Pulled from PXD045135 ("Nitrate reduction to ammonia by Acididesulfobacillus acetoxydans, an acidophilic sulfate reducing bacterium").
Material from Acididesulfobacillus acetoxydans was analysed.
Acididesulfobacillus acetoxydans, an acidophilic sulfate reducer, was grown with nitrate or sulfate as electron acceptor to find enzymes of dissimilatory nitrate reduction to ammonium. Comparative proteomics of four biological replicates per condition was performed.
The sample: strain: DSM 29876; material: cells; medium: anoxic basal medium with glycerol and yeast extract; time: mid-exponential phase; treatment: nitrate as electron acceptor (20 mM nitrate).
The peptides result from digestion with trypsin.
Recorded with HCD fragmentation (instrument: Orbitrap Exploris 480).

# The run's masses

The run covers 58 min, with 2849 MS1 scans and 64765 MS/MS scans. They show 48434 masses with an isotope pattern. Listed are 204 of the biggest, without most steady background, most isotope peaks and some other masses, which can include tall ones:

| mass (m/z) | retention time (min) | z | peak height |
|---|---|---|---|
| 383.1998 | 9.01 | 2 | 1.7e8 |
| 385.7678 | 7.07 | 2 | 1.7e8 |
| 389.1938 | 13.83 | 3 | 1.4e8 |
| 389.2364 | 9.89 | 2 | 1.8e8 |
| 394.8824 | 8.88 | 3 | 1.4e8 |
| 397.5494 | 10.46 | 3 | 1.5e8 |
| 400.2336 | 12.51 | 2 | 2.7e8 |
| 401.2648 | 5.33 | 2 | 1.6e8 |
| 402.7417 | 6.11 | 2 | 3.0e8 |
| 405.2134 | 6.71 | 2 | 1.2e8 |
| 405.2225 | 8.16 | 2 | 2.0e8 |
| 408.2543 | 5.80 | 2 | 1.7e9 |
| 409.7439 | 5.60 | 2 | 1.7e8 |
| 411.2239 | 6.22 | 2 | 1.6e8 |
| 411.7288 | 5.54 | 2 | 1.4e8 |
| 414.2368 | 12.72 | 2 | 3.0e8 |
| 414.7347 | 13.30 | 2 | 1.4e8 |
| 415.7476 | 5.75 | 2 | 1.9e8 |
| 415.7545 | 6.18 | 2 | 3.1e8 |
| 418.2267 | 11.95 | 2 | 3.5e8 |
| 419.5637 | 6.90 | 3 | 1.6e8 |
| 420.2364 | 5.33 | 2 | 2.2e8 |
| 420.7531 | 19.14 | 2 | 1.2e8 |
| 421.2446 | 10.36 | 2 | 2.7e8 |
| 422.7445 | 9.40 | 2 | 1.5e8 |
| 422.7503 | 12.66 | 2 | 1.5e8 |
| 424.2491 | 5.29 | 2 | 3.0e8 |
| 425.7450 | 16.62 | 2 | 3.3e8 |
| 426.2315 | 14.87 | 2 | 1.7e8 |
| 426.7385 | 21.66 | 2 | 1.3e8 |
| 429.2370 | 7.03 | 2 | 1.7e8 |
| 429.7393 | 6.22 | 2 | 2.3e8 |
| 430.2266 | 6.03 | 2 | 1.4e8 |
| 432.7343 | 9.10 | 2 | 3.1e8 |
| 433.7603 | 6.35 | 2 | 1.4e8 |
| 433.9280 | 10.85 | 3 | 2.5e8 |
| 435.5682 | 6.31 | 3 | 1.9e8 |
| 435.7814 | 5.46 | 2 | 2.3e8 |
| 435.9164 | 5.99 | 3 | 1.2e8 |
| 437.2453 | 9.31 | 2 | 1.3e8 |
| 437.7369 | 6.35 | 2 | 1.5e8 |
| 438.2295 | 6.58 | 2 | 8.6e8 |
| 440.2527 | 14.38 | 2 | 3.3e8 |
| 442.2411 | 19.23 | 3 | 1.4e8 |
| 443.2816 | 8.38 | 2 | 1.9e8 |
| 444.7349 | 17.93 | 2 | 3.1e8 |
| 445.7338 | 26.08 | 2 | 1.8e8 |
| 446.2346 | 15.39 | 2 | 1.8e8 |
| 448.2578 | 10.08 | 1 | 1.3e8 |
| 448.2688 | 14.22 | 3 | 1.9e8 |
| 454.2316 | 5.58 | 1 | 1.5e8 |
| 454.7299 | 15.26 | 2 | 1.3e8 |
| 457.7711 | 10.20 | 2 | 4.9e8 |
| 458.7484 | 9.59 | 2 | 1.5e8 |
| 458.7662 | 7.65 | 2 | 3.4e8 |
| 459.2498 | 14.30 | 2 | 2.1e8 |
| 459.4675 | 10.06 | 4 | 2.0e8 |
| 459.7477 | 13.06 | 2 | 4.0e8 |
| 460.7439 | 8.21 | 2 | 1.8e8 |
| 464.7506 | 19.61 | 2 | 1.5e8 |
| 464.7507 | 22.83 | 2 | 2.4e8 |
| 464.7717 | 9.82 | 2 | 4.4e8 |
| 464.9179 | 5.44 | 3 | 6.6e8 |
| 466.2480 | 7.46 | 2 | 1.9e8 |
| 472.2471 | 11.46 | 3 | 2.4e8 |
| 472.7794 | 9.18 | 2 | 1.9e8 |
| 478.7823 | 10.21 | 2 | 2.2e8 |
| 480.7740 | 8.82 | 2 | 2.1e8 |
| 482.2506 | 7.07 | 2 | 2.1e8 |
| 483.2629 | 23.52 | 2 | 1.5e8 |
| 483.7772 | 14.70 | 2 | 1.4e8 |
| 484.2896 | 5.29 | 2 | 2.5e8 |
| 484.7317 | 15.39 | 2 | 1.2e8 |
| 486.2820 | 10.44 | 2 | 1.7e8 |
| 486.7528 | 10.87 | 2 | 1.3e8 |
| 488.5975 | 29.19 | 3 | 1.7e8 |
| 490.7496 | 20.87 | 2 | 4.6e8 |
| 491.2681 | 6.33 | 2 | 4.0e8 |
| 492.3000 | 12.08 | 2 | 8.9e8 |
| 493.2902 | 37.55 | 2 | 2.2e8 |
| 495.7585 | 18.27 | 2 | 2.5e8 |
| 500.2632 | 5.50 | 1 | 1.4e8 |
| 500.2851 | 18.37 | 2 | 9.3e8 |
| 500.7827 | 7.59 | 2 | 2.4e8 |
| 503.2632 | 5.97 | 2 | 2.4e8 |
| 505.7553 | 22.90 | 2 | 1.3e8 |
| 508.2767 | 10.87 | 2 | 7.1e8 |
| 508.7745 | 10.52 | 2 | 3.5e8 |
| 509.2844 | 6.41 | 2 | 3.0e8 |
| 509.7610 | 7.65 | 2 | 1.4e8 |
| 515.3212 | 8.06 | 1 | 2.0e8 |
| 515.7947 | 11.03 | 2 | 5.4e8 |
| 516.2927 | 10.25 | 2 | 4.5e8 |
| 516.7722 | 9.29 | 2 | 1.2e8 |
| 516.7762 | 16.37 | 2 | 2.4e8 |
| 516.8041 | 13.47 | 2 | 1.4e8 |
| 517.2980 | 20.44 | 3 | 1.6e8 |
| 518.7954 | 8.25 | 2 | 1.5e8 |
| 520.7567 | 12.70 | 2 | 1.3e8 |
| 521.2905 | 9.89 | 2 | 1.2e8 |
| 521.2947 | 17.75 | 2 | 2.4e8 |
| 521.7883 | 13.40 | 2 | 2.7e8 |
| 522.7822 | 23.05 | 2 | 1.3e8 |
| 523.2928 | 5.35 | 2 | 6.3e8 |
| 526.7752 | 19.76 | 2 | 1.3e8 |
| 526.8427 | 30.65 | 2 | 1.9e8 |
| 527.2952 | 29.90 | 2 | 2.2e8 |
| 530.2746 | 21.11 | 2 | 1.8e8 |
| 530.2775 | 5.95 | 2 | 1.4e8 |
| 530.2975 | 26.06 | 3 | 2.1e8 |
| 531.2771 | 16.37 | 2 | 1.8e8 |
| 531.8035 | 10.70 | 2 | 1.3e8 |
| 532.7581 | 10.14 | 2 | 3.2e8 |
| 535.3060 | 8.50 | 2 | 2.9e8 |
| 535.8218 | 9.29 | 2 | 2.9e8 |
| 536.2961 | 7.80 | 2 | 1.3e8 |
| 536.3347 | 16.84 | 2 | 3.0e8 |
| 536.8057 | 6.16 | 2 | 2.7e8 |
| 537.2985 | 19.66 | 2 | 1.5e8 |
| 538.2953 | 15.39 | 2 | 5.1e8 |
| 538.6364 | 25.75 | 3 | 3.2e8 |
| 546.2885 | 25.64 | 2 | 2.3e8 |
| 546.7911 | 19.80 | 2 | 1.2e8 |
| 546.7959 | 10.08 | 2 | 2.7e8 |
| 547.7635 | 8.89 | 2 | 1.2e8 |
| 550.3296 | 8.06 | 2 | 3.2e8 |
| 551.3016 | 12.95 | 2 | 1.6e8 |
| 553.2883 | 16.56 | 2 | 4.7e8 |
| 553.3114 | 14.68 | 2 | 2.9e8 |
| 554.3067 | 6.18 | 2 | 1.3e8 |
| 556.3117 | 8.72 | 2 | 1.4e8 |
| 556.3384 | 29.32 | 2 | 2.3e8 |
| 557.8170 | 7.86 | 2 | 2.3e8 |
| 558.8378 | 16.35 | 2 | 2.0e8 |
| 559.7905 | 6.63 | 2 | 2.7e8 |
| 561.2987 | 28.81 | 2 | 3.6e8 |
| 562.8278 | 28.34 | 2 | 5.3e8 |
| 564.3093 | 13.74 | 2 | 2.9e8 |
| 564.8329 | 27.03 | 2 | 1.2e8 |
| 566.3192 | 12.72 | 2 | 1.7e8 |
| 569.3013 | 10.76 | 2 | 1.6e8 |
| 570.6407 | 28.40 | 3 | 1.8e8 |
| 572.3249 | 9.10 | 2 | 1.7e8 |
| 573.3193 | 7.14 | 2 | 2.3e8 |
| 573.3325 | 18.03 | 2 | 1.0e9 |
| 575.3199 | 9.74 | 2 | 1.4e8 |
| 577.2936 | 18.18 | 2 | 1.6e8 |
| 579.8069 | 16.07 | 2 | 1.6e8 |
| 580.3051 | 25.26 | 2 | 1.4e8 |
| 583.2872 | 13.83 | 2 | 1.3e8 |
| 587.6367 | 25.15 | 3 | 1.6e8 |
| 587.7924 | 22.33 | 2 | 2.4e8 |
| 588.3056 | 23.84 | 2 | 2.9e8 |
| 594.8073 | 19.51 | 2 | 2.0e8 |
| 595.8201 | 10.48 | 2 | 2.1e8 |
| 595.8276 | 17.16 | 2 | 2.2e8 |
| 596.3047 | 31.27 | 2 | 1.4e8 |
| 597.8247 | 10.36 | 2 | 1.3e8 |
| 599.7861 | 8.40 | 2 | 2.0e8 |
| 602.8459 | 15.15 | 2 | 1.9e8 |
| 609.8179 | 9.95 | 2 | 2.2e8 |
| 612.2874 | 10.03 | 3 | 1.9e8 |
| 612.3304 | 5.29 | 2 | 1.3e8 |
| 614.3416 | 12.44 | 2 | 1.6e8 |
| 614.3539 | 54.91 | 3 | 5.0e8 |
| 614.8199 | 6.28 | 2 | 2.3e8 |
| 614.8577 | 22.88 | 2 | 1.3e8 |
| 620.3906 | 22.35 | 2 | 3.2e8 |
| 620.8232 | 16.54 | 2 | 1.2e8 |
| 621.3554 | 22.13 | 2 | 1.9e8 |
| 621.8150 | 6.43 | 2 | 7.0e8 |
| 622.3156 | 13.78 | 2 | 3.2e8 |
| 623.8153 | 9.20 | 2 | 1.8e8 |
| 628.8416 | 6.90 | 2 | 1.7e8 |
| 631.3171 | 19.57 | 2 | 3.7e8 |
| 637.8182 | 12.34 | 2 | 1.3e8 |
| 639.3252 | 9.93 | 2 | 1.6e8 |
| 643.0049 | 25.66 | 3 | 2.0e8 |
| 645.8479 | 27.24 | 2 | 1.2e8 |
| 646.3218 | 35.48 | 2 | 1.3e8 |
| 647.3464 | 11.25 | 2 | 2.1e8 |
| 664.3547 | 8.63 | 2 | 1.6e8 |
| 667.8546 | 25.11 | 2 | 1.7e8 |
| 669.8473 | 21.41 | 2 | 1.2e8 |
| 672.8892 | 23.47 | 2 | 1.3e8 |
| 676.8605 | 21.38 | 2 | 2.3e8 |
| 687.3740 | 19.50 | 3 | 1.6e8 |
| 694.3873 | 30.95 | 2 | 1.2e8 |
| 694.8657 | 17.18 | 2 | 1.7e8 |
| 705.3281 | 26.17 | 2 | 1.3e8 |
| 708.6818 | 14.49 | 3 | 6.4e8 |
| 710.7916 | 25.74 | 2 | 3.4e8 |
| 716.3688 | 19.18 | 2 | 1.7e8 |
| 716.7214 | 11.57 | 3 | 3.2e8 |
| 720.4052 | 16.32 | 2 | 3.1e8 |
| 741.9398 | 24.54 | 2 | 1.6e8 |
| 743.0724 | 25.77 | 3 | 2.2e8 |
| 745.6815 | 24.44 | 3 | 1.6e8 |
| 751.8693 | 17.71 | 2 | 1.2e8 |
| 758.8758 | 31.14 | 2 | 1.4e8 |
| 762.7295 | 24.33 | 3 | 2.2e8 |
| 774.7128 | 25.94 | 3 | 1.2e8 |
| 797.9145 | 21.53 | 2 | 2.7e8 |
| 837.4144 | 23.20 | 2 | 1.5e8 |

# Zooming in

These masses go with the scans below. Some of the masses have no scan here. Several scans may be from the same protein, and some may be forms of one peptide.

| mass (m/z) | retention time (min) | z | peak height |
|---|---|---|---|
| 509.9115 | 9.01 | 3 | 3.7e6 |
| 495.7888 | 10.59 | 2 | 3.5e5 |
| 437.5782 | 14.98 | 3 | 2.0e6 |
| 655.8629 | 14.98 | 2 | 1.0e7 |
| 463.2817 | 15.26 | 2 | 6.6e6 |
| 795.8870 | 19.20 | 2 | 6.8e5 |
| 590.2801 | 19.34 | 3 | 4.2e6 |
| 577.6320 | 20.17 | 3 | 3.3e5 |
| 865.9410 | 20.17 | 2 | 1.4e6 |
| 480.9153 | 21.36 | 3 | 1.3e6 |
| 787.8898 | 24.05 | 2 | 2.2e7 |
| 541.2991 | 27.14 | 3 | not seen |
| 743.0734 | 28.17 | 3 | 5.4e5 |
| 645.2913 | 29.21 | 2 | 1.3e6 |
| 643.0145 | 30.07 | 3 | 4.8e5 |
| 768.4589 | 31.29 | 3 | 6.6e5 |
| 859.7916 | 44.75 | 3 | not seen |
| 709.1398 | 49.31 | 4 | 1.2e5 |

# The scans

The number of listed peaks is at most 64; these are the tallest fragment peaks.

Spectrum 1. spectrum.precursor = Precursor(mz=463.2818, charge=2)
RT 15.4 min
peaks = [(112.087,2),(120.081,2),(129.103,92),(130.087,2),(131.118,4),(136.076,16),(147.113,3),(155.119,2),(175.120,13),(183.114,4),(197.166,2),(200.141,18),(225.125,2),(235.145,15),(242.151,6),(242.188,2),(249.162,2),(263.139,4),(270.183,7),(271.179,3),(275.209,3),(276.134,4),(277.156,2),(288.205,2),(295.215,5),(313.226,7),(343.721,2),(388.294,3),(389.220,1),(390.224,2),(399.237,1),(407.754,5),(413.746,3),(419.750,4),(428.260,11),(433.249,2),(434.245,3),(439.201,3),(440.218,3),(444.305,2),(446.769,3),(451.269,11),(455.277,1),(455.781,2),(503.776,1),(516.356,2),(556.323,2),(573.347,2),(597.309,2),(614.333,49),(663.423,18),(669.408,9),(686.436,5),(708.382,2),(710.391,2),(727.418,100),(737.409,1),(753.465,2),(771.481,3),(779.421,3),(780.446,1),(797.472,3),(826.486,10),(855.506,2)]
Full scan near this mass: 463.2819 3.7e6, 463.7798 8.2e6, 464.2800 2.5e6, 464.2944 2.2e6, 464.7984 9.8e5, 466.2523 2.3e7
ID: VYFQLKK, probability 99%
Source protein: CoA binding domain protein (DEACI_1961, A0A8S0Y2W5)
Annotation: 147.11: y1 +K, 275.21: y2 +K, 388.29: y3 +L, 516.36: y4 +Q, 663.42: y5 +F, 826.49: y6 +Y, 413.75: y6 2+, 263.14: b2 +VY, 390.22: b6 2+, 129.10: y1-H2O, 130.09: y1-NH3, 235.15: a2, 120.08: immonium F, 136.08: immonium Y
Looks chimeric with: AKLYYLR, charge 2, m/z 463.78; its peaks: 175.12: y1, 200.14: b2, 288.21: y2, 313.23: b3, 451.27: y3, 614.33: y4, 727.42: y5

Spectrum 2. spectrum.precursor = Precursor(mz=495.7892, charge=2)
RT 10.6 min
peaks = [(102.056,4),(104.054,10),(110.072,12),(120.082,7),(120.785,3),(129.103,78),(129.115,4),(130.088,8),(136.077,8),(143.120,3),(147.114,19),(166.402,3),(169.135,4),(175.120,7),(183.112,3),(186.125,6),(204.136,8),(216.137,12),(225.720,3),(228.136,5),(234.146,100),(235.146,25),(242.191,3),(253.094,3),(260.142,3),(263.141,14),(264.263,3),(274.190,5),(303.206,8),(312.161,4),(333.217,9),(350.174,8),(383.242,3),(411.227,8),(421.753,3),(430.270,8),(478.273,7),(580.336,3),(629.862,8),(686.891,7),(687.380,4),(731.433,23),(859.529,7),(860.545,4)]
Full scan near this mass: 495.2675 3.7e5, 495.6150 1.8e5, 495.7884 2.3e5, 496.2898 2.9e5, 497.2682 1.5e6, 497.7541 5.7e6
ID: MKDLTVVGK, probability 98%
Source protein: 4-hydroxybenzoyl-CoA reductase subunit alpha (DEACI_1793, A0A8S0X4W5)
Annotation: 147.11: y1 +K, 204.14: y2 +G, 303.21: y3 +V, 731.43: y7, 859.53: y8 +K, 430.27: y8 2+, 260.14: b2 +MK, 129.10: y1-H2O, 130.09: y1-NH3, 186.13: y2-H2O, 421.75: y8-NH3 2+, 104.05: immonium M

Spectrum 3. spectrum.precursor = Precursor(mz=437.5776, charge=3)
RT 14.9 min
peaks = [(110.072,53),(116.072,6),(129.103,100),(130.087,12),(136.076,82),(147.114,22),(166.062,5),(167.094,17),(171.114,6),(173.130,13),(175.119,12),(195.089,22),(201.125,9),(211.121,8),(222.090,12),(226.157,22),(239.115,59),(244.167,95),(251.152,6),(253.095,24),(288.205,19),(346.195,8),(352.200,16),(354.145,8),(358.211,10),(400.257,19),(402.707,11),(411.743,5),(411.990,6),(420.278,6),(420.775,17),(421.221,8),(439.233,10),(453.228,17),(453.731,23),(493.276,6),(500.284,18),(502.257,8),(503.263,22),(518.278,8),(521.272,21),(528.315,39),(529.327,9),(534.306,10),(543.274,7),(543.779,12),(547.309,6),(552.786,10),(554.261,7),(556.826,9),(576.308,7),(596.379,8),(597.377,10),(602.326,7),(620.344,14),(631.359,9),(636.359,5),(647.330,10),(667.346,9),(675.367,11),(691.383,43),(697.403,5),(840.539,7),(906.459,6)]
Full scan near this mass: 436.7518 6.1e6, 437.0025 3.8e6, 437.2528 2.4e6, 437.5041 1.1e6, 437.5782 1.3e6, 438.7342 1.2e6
ID: KAGYTVYGINPK, probability 99%
Source protein: CoA binding domain protein (DEACI_1961, A0A8S0Y2W5)
Annotation: 147.11: y1 +K, 244.17: y2 +P, 358.21: y3 +N, 528.32: y5 +GI, 691.38: y6 +Y, 346.20: y6 2+, 521.27: b5, 620.34: b6 +V, 129.10: y1-H2O, 130.09: y1-NH3, 226.16: y2-H2O, 503.26: b5-H2O, 493.28: a5, 136.08: immonium Y

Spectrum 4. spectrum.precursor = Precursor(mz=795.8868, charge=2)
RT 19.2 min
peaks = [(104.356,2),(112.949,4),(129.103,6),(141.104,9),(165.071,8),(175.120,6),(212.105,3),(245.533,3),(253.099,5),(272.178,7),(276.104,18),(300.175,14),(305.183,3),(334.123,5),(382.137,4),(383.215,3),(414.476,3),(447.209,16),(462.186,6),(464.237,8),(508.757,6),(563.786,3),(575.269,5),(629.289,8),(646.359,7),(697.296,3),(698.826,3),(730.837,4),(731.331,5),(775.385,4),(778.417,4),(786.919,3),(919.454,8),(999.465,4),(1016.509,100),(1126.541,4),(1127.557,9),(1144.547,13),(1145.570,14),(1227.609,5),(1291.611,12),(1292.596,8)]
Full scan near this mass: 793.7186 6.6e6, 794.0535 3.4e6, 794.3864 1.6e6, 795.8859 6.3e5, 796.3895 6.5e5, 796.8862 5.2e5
ID: IWM[+15.9949]QPGSESAEAIR, probability 99%
Source protein: CoA binding domain protein (DEACI_1961, A0A8S0Y2W5)
Annotation: 175.12: y1 +R, 646.36: y6, 919.45: y9 +GSE, 1016.51: y10 +P, 508.76: y10 2+, 1291.61: y12 +M[+15.9949]Q, 300.18: b2 +IW, 447.21: b3 +M[+15.9949], 575.27: b4 +Q, 1126.54: y11-H2O, 1127.56: y11-NH3, 563.79: y11-H2O 2+, 1227.61: y12-CH4SO, 730.84: y13-NH3 2+, 272.18: a2, 276.10: int(M[+15.9949]Q), 334.12: int(WM[+15.9949]), 462.19: int(WM[+15.9949]Q)

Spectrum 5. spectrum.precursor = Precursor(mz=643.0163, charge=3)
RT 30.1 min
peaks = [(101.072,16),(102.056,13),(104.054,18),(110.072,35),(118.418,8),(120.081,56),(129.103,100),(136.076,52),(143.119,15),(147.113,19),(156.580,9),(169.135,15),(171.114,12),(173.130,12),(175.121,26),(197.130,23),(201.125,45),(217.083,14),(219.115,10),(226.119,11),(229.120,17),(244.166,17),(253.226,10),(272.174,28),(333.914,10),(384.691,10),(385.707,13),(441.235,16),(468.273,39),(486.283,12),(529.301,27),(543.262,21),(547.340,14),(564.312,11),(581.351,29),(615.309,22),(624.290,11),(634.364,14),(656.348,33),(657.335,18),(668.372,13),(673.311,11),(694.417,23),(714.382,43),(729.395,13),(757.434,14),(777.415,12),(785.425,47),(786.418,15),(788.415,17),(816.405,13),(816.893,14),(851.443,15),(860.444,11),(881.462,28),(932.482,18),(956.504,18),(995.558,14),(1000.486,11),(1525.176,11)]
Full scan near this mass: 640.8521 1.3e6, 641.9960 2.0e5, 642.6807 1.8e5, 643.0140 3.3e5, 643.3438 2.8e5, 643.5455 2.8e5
ID: YEHIIPQLFAVEQNPK at M+1, probability 99%
Source protein: Translocation-enhancing protein TepA (DEACI_0384, A0A8S0W9D6)
Annotation: 147.11: y1 +K, 244.17: y2 +P, 615.31: y5 +EQN, 714.38: y6 +V, 785.43: y7 +A, 932.48: y8 +F, 543.26: b4, 656.35: b5 +I, 881.46: b7 +PQ, 441.24: b7 2+, 129.10: y1-H2O, 384.69: y7-NH3 2+, 101.07: immonium Q, 102.06: immonium E, 110.07: immonium H, 120.08: immonium F, 136.08: immonium Y

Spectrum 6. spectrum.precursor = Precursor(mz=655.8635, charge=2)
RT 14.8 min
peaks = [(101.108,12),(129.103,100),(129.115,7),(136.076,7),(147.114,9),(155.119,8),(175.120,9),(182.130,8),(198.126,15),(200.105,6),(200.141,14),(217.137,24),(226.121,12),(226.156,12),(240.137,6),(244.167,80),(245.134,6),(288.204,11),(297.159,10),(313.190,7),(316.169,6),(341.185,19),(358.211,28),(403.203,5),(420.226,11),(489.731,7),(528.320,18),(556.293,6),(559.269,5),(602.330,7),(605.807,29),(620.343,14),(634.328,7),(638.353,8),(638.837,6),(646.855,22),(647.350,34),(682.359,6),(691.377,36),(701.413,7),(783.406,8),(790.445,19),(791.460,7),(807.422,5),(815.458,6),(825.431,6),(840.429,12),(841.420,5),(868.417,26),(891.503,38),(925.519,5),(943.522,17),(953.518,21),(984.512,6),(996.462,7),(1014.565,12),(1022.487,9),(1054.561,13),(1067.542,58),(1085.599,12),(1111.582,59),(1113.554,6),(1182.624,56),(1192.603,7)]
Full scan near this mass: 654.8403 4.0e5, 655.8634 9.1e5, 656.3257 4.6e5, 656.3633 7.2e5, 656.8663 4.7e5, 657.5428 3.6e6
Same neutral mass as scan 3, in a different charge state and at about the same time. The peaks in common include that scan's b6, y1, y2, y3, y5 and y6.
ID: KAGYTVYGINPK, probability 99%
Source protein: CoA binding domain protein (DEACI_1961, A0A8S0Y2W5)
Annotation: 147.11: y1 +K, 244.17: y2 +P, 358.21: y3 +N, 528.32: y5 +GI, 691.38: y6 +Y, 790.45: y7 +V, 891.50: y8 +T, 1054.56: y9 +Y, 1111.58: y10 +G, 556.29: y10 2+, 1182.62: y11 +A, 200.14: b2 +KA, 420.23: b4 +GY, 620.34: b6 +TV, 783.41: b7 +Y, 840.43: b8 +G, 953.52: b9 +I, 1067.54: b10 +N, 129.10: y1-H2O, 226.16: y2-H2O, 341.19: y3-NH3, 182.13: b2-H2O, 240.14: b3-NH3, 403.20: b4-NH3, 602.33: b6-H2O, 101.11: a1, 925.52: a9, 646.86: parent-H2O 2+, 647.35: parent-NH3 2+, 136.08: immonium Y

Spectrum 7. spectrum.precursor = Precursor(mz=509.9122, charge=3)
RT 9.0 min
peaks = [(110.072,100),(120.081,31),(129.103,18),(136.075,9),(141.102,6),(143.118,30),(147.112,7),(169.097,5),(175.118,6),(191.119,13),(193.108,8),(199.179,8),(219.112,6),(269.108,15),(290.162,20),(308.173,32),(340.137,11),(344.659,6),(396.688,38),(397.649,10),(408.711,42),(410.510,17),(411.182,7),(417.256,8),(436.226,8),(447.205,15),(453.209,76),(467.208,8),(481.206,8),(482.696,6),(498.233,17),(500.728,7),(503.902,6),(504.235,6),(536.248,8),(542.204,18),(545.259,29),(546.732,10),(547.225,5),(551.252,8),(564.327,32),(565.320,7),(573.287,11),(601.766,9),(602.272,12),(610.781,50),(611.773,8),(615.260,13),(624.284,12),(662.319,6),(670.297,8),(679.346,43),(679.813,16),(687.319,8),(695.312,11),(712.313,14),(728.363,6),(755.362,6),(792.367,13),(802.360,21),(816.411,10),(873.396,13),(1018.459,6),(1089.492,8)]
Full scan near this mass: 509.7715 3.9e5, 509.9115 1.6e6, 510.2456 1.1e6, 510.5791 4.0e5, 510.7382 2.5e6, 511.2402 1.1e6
ID: GLHMASDHDFNRK, probability 99%
Source protein: Threonine synthase (DEACI_0848, A0A8S0XAP4)
Annotation: 147.11: y1 +K, 417.26: y3 +NR, 564.33: y4 +F, 679.35: y5 +D, 816.41: y6 +H, 408.71: y6 2+, 1018.46: y8 +SD, 1089.49: y9 +A, 545.26: y9 2+, 610.78: y10 2+ +M, 453.21: y11 3+ +H, 308.17: b3 +GLH, 712.31: b7, 482.70: b9 2+ +HD, 129.10: y1-H2O, 662.32: y5-NH3, 500.73: y8-H2O 2+, 536.25: y9-H2O 2+, 601.77: y10-H2O 2+, 602.27: y10-NH3 2+, 670.30: y11-H2O 2+, 290.16: b3-H2O, 547.23: b10-H2O 2+, 143.12: a2, 503.90: parent-H2O 3+, 504.24: parent-NH3 3+, 269.11: int(HM), 110.07: immonium H, 120.08: immonium F

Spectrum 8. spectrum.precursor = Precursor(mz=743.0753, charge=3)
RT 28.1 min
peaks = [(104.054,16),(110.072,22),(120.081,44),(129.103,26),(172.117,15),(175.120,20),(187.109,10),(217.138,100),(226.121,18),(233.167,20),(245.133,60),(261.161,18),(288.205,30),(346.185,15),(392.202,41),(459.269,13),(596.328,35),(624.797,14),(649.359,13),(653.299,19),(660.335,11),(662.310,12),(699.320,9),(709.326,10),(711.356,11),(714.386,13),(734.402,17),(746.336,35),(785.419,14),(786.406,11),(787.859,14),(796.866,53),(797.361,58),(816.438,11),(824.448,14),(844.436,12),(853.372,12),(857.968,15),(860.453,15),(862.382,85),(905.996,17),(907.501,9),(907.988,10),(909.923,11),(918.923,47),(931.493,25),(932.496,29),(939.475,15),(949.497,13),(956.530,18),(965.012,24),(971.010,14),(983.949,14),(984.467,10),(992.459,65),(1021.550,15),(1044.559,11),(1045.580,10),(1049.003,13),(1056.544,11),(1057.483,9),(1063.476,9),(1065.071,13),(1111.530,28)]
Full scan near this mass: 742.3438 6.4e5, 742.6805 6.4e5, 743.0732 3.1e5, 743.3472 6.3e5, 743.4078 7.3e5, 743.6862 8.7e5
ID: ATKYEHIIPQLFAVEQNPK at M+1, probability 70%
Source protein: Translocation-enhancing protein TepA (DEACI_0384, A0A8S0W9D6), if the peptide is right
Annotation: 714.39: y6, 785.42: y7 +A, 932.50: y8 +F, 1045.58: y9 +L, 956.53: b8, 129.10: y1-H2O, 110.07: immonium H, 120.08: immonium F

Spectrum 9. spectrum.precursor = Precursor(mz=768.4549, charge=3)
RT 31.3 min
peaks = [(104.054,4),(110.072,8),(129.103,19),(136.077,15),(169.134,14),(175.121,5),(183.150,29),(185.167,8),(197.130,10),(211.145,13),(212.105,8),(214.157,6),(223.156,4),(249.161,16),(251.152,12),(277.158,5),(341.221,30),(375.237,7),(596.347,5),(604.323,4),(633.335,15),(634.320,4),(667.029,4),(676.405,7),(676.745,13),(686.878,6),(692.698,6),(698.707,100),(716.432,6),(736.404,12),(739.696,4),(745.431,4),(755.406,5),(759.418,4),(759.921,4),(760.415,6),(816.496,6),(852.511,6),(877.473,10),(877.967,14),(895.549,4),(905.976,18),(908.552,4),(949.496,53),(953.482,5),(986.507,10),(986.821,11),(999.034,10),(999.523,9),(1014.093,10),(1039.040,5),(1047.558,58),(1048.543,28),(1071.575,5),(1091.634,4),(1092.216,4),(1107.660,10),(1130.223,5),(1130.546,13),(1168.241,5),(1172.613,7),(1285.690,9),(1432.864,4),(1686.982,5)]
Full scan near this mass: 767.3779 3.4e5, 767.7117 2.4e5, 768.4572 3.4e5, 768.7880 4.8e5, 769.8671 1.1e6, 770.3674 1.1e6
ID: IYPNLASLPVKPDAVSVVVPPK, probability 90%
Source protein: CoA binding domain protein (DEACI_1961, A0A8S0Y2W5)
Annotation: 341.22: y3 +PPK, 895.55: y9, 1107.66: y11 +PD, 716.43: y14 2+ +PVK, 816.50: y16 2+ +SL, 908.55: y18 2+ +LA, 1014.09: y20 2+ +PN, 676.41: y20 3+, 277.16: b2 +IY, 759.42: b7, 129.10: y1-H2O, 249.16: a2, 136.08: immonium Y, 676.75: y20 3+ isotope

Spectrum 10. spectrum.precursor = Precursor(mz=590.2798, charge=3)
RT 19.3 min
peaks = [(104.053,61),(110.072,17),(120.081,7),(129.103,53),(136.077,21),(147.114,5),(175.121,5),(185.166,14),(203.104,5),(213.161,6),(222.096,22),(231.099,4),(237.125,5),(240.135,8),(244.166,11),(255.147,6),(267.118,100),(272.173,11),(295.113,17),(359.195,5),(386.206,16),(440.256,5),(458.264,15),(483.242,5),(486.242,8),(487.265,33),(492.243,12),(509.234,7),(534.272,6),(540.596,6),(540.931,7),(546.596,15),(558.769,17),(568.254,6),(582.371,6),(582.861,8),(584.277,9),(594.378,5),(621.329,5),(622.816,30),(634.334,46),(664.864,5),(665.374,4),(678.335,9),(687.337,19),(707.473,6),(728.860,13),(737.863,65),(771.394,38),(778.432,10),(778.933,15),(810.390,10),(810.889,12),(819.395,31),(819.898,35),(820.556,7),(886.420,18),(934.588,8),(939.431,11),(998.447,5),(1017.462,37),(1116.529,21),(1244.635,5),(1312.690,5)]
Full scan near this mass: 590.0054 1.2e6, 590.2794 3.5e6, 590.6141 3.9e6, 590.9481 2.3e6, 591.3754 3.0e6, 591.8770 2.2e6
ID: MYTEKVMDHFTNPR, probability 99%
Source protein: NIF system FeS cluster assembly, NifU-like (DEACI_1487, A0A8S0Y335)
Annotation: 175.12: y1 +R, 272.17: y2 +P, 487.27: y4 +TN, 634.33: y5 +F, 771.39: y6 +H, 886.42: y7 +D, 1017.46: y8 +M, 509.23: y8 2+, 1116.53: y9 +V, 558.77: y9 2+, 1244.64: y10 +K, 622.82: y10 2+, 687.34: y11 2+ +E, 737.86: y12 2+ +T, 492.24: y12 3+, 819.40: y13 2+ +Y, 546.60: y13 3+, 295.11: b2 +MY, 998.45: b8, 568.25: b9 2+ +H, 255.15: y2-NH3, 678.34: y11-H2O 2+, 728.86: y12-H2O 2+, 810.39: y13-H2O 2+, 810.89: y13-NH3 2+, 267.12: a2, 584.28: parent-H2O 3+, 203.10: int(TE-CO), 231.10: int(TE), 359.20: int(TEK), 458.26: int(TEKV), 104.05: immonium M, 110.07: immonium H, 120.08: immonium F, 136.08: immonium Y, 819.90: y13 2+ isotope

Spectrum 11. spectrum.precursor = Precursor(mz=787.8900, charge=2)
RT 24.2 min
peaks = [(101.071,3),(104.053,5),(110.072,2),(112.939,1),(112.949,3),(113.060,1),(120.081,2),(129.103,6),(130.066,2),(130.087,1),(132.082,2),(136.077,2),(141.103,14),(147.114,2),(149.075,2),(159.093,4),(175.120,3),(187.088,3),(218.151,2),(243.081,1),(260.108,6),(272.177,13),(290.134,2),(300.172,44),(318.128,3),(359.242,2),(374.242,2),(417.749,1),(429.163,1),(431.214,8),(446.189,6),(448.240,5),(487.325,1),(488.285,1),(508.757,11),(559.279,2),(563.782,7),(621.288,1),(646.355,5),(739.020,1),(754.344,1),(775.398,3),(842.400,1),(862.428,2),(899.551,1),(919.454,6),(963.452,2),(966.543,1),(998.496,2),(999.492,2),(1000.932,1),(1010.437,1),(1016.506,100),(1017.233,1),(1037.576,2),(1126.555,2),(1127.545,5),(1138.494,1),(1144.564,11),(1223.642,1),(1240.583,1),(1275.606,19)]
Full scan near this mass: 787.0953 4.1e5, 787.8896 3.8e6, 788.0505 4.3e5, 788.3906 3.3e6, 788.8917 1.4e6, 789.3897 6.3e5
Relative to scan 4, the neutral mass is about 15.99 Da lighter. Shared peaks include scan 4's b2, y1, y6, y9, y10 and y10 2+. Shifted by that mass: that scan's b3 to 431.21, b4 to 559.28, y12 to 1275.61.
ID: IWMQPGSESAEAIR, probability 99%
Source protein: CoA binding domain protein (DEACI_1961, A0A8S0Y2W5)
Annotation: 175.12: y1 +R, 359.24: y3 +AI, 488.29: y4 +E, 646.36: y6 +SA, 775.40: y7 +E, 862.43: y8 +S, 919.45: y9 +G, 1016.51: y10 +P, 508.76: y10 2+, 1144.56: y11 +Q, 1275.61: y12 +M, 300.17: b2 +IW, 431.21: b3 +M, 559.28: b4 +Q, 998.50: y10-H2O, 1126.56: y11-H2O, 1127.55: y11-NH3, 563.78: y11-H2O 2+, 272.18: a2, 260.11: int(MQ), 290.13: int(WM-CO), 318.13: int(WM), 446.19: int(WMQ), 101.07: immonium Q, 104.05: immonium M, 159.09: immonium W, 999.49: y10-H2O isotope
Looks chimeric with: FSEKNESGMQWADQHVIGVAK, charge 3, m/z 787.72; its peaks: 147.11: y1, 218.15: y2, 374.24: y4, 487.33: y5, 966.54: y9, 1010.44: b9, 1037.58: y10, 1138.49: b10

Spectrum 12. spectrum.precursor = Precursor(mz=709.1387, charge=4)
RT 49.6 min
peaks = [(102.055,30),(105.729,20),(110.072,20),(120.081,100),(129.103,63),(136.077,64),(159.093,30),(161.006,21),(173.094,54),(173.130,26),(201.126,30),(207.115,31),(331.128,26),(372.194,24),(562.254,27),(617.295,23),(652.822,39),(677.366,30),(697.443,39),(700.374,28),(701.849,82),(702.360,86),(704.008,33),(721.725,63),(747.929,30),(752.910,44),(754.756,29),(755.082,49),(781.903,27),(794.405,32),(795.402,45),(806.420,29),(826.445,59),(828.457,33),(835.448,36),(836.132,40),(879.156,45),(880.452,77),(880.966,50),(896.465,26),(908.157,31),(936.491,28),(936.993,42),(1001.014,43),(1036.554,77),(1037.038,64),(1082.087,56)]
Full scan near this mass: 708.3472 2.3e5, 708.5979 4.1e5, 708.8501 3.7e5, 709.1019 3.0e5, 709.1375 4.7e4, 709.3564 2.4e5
ID: no peptide assigned

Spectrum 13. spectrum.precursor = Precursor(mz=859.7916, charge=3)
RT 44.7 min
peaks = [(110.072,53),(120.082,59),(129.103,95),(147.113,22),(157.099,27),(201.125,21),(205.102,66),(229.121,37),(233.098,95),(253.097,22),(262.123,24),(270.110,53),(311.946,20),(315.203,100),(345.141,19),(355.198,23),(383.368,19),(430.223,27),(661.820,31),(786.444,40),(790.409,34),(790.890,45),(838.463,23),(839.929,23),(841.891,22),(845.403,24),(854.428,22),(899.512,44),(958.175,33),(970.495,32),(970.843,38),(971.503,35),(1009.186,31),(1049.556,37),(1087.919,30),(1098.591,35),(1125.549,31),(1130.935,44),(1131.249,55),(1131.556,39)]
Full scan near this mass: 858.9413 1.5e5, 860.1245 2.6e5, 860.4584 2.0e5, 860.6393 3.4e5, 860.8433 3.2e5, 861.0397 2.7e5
ID: PGDIQEFLSHPTWAVIGVSLDPAK, probability 90%
Source protein: CoA binding domain protein (DEACI_1961, A0A8S0Y2W5)
Annotation: 147.11: y1 +K, 315.20: y3 +PA, 430.22: y4 +D, 786.44: y8, 899.51: y9 +I, 270.11: b3 +PGD, 661.82: b12 2+, 839.93: b15 2+ +WAV, 129.10: y1-H2O, 201.13: y2-NH3, 110.07: immonium H, 120.08: immonium F

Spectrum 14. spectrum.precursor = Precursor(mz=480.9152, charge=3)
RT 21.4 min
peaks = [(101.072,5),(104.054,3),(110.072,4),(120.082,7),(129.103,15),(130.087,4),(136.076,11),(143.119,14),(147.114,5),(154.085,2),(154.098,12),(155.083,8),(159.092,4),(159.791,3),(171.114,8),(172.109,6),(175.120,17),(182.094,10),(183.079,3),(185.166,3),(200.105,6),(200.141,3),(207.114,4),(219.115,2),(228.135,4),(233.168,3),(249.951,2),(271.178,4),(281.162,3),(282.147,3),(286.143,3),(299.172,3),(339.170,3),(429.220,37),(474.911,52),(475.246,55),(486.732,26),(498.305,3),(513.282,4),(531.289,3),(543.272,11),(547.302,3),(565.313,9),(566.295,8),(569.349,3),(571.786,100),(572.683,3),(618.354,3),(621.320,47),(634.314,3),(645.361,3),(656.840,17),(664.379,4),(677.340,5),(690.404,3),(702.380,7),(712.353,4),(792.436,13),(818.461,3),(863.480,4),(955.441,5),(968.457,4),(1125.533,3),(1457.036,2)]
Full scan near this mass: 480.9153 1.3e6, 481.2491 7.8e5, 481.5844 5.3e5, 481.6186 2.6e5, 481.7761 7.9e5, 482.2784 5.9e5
ID: QAVGIDYSRFER, probability 99%
Source protein: Threonine synthase (DEACI_0848, A0A8S0XAP4)
Annotation: 175.12: y1 +R, 429.22: y6 2+, 486.73: y7 2+ +D, 543.27: y8 2+ +I, 571.79: y9 2+ +G, 621.32: y10 2+ +V, 656.84: y11 2+ +A, 200.11: b2 +QA, 299.17: b3 +V, 677.34: y5-NH3, 1125.53: y9-NH3, 182.09: b2-H2O, 183.08: b2-NH3, 281.16: b3-H2O, 282.15: b3-NH3, 339.17: b4-NH3, 566.30: b6-H2O, 101.07: a1, 172.11: a2, 271.18: a3, 474.91: parent-H2O 3+, 286.14: int(GID), 120.08: immonium F, 136.08: immonium Y, 475.25: parent-H2O 3+ isotope
Looks chimeric with: VAGAVGFSVR, charge 2, m/z 481.78; its peaks: 171.11: b2, 228.14: b3, 565.31: y5, 664.38: y6, 792.44: y8, 863.48: y9

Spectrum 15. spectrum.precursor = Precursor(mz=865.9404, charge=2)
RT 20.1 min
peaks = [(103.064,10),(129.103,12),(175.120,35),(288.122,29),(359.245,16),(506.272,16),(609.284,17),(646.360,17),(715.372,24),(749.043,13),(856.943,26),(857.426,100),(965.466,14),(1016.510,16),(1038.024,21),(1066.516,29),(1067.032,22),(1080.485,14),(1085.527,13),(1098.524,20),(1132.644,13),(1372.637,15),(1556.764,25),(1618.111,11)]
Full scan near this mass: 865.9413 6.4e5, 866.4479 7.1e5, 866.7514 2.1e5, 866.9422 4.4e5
Against scan 11, the neutral mass is about 156.10 Da heavier. Shared peaks include scan 11's y1, y3, y6 and y10. Shifted by that mass: that scan's b4 to 715.37 (b5 here).
ID: RIWMQPGSESAEAIR, probability 90%
Source protein: CoA binding domain protein (DEACI_1961, A0A8S0Y2W5)
Annotation: 175.12: y1 +R, 359.25: y3 +AI, 646.36: y6 +SAE, 1016.51: y10, 715.37: b5, 1085.53: b9, 1372.64: b12 +SAE, 1556.76: b14 +AI, 856.94: parent-H2O 2+, 857.43: parent-NH3 2+, 288.12: int(ESA)

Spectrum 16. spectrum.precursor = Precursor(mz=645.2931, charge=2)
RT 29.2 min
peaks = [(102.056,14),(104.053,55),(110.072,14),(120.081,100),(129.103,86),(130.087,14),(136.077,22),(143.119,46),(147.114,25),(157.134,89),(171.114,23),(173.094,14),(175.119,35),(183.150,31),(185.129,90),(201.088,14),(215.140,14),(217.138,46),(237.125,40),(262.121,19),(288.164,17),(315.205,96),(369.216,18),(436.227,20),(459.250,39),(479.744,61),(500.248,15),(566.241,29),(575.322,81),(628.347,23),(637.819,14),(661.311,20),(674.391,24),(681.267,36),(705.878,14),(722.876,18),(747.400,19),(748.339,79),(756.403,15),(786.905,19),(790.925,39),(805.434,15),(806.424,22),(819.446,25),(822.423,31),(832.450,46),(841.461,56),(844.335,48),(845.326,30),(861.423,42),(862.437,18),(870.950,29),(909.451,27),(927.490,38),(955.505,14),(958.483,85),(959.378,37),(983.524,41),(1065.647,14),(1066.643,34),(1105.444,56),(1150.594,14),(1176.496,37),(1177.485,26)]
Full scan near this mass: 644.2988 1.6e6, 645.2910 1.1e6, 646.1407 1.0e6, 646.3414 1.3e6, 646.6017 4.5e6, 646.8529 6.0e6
ID: IAFNYDEMMR, probability 99%
Source protein: Threonine synthase (DEACI_0848, A0A8S0XAP4)
Annotation: 175.12: y1 +R, 566.24: y4 +EMM, 681.27: y5 +D, 844.34: y6 +Y, 1105.44: y8 +FN, 1176.50: y9 +A, 185.13: b2 +IA, 157.13: a2, 102.06: immonium E, 104.05: immonium M, 120.08: immonium F, 136.08: immonium Y
Looks chimeric with: LAMIETLDNGKPIRETTGIDVPLSSDHFR, charge 5, m/z 645.94; its peaks: 459.25: y3, 661.31: y5, 748.34: y6, 861.42: y7

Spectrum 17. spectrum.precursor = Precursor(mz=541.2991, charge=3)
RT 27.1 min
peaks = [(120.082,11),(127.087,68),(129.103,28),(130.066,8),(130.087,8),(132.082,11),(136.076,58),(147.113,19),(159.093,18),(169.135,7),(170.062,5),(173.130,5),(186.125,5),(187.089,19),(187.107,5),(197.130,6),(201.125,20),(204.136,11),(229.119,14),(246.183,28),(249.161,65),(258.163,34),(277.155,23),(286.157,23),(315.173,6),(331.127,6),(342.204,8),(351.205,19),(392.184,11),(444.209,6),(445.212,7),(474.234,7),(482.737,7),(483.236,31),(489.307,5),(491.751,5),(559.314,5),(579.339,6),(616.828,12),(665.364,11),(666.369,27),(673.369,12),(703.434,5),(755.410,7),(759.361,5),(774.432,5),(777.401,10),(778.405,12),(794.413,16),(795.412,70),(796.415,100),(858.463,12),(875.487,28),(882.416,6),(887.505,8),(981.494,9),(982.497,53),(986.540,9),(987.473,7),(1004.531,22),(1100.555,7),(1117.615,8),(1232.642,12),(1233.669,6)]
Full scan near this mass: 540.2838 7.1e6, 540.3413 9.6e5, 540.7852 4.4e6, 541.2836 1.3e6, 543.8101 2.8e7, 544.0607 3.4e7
ID: IYLDIEGDTIKDVK, probability 99%
Source protein: NIF system FeS cluster assembly, NifU-like (DEACI_1487, A0A8S0Y335)
Annotation: 147.11: y1 +K, 246.18: y2 +V, 489.31: y4 +KD, 703.43: y6 +TI, 875.49: y8 +GD, 1004.53: y9 +E, 1117.62: y10 +I, 559.31: y10 2+, 1232.64: y11 +D, 616.83: y11 2+, 673.37: y12 2+ +L, 277.16: b2 +IY, 129.10: y1-H2O, 130.09: y1-NH3, 858.46: y8-NH3, 249.16: a2, 342.20: int(LDI), 392.18: int(YLD), 136.08: immonium Y

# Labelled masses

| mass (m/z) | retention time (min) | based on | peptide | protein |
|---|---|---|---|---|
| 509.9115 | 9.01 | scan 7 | GLHMASDHDFNRK | Threonine synthase (A0A8S0XAP4) |
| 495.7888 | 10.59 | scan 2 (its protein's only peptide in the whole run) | MKDLTVVGK | 4-hydroxybenzoyl-CoA reductase subunit alpha (A0A8S0X4W5) (rests on one peptide) |
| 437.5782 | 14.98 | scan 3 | KAGYTVYGINPK | CoA binding domain protein (A0A8S0Y2W5) |
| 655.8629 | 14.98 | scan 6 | KAGYTVYGINPK | CoA binding domain protein (A0A8S0Y2W5) |
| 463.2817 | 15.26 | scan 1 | VYFQLKK | CoA binding domain protein (A0A8S0Y2W5) |
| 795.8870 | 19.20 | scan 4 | IWM[+15.9949]QPGSESAEAIR | CoA binding domain protein (A0A8S0Y2W5) |
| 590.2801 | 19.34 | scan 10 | MYTEKVMDHFTNPR | NIF system FeS cluster assembly, NifU-like (A0A8S0Y335) |
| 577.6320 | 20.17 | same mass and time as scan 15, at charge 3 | RIWMQPGSESAEAIR | CoA binding domain protein (A0A8S0Y2W5) |
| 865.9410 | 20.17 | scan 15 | RIWMQPGSESAEAIR | CoA binding domain protein (A0A8S0Y2W5) |
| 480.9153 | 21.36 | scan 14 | QAVGIDYSRFER | Threonine synthase (A0A8S0XAP4) |
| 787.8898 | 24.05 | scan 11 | IWMQPGSESAEAIR | CoA binding domain protein (A0A8S0Y2W5) |
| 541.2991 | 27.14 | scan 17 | IYLDIEGDTIKDVK | NIF system FeS cluster assembly, NifU-like (A0A8S0Y335) |
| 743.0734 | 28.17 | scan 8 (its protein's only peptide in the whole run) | ATKYEHIIPQLFAVEQNPK at M+1 (uncertain) | Translocation-enhancing protein TepA (A0A8S0W9D6), if the peptide is right (rests on one peptide) |
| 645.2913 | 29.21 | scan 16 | IAFNYDEMMR | Threonine synthase (A0A8S0XAP4) |
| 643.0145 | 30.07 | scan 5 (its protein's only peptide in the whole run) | YEHIIPQLFAVEQNPK at M+1 | Translocation-enhancing protein TepA (A0A8S0W9D6) (rests on one peptide) |
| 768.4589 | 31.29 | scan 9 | IYPNLASLPVKPDAVSVVVPPK | CoA binding domain protein (A0A8S0Y2W5) |
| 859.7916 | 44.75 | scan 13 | PGDIQEFLSHPTWAVIGVSLDPAK | CoA binding domain protein (A0A8S0Y2W5) |
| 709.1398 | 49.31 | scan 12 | unknown | - |

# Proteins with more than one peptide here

- Scans 1, 3, 4, 6, 9, 11, 13 and 15: 6 peptides of CoA binding domain protein (DEACI_1961, A0A8S0Y2W5). These scans cover residues 2-25, 30-47, 56-77 and 93-107 of its 132 residues.
- Scans 7, 14 and 16: 3 peptides of Threonine synthase (DEACI_0848, A0A8S0XAP4). These scans cover residues 20-31, 34-43 and 268-280 of its 472 residues.
- Scans 10 and 17: 2 peptides of NIF system FeS cluster assembly, NifU-like (DEACI_1487, A0A8S0Y335). These scans cover residues 1-14 and 39-52 of its 126 residues.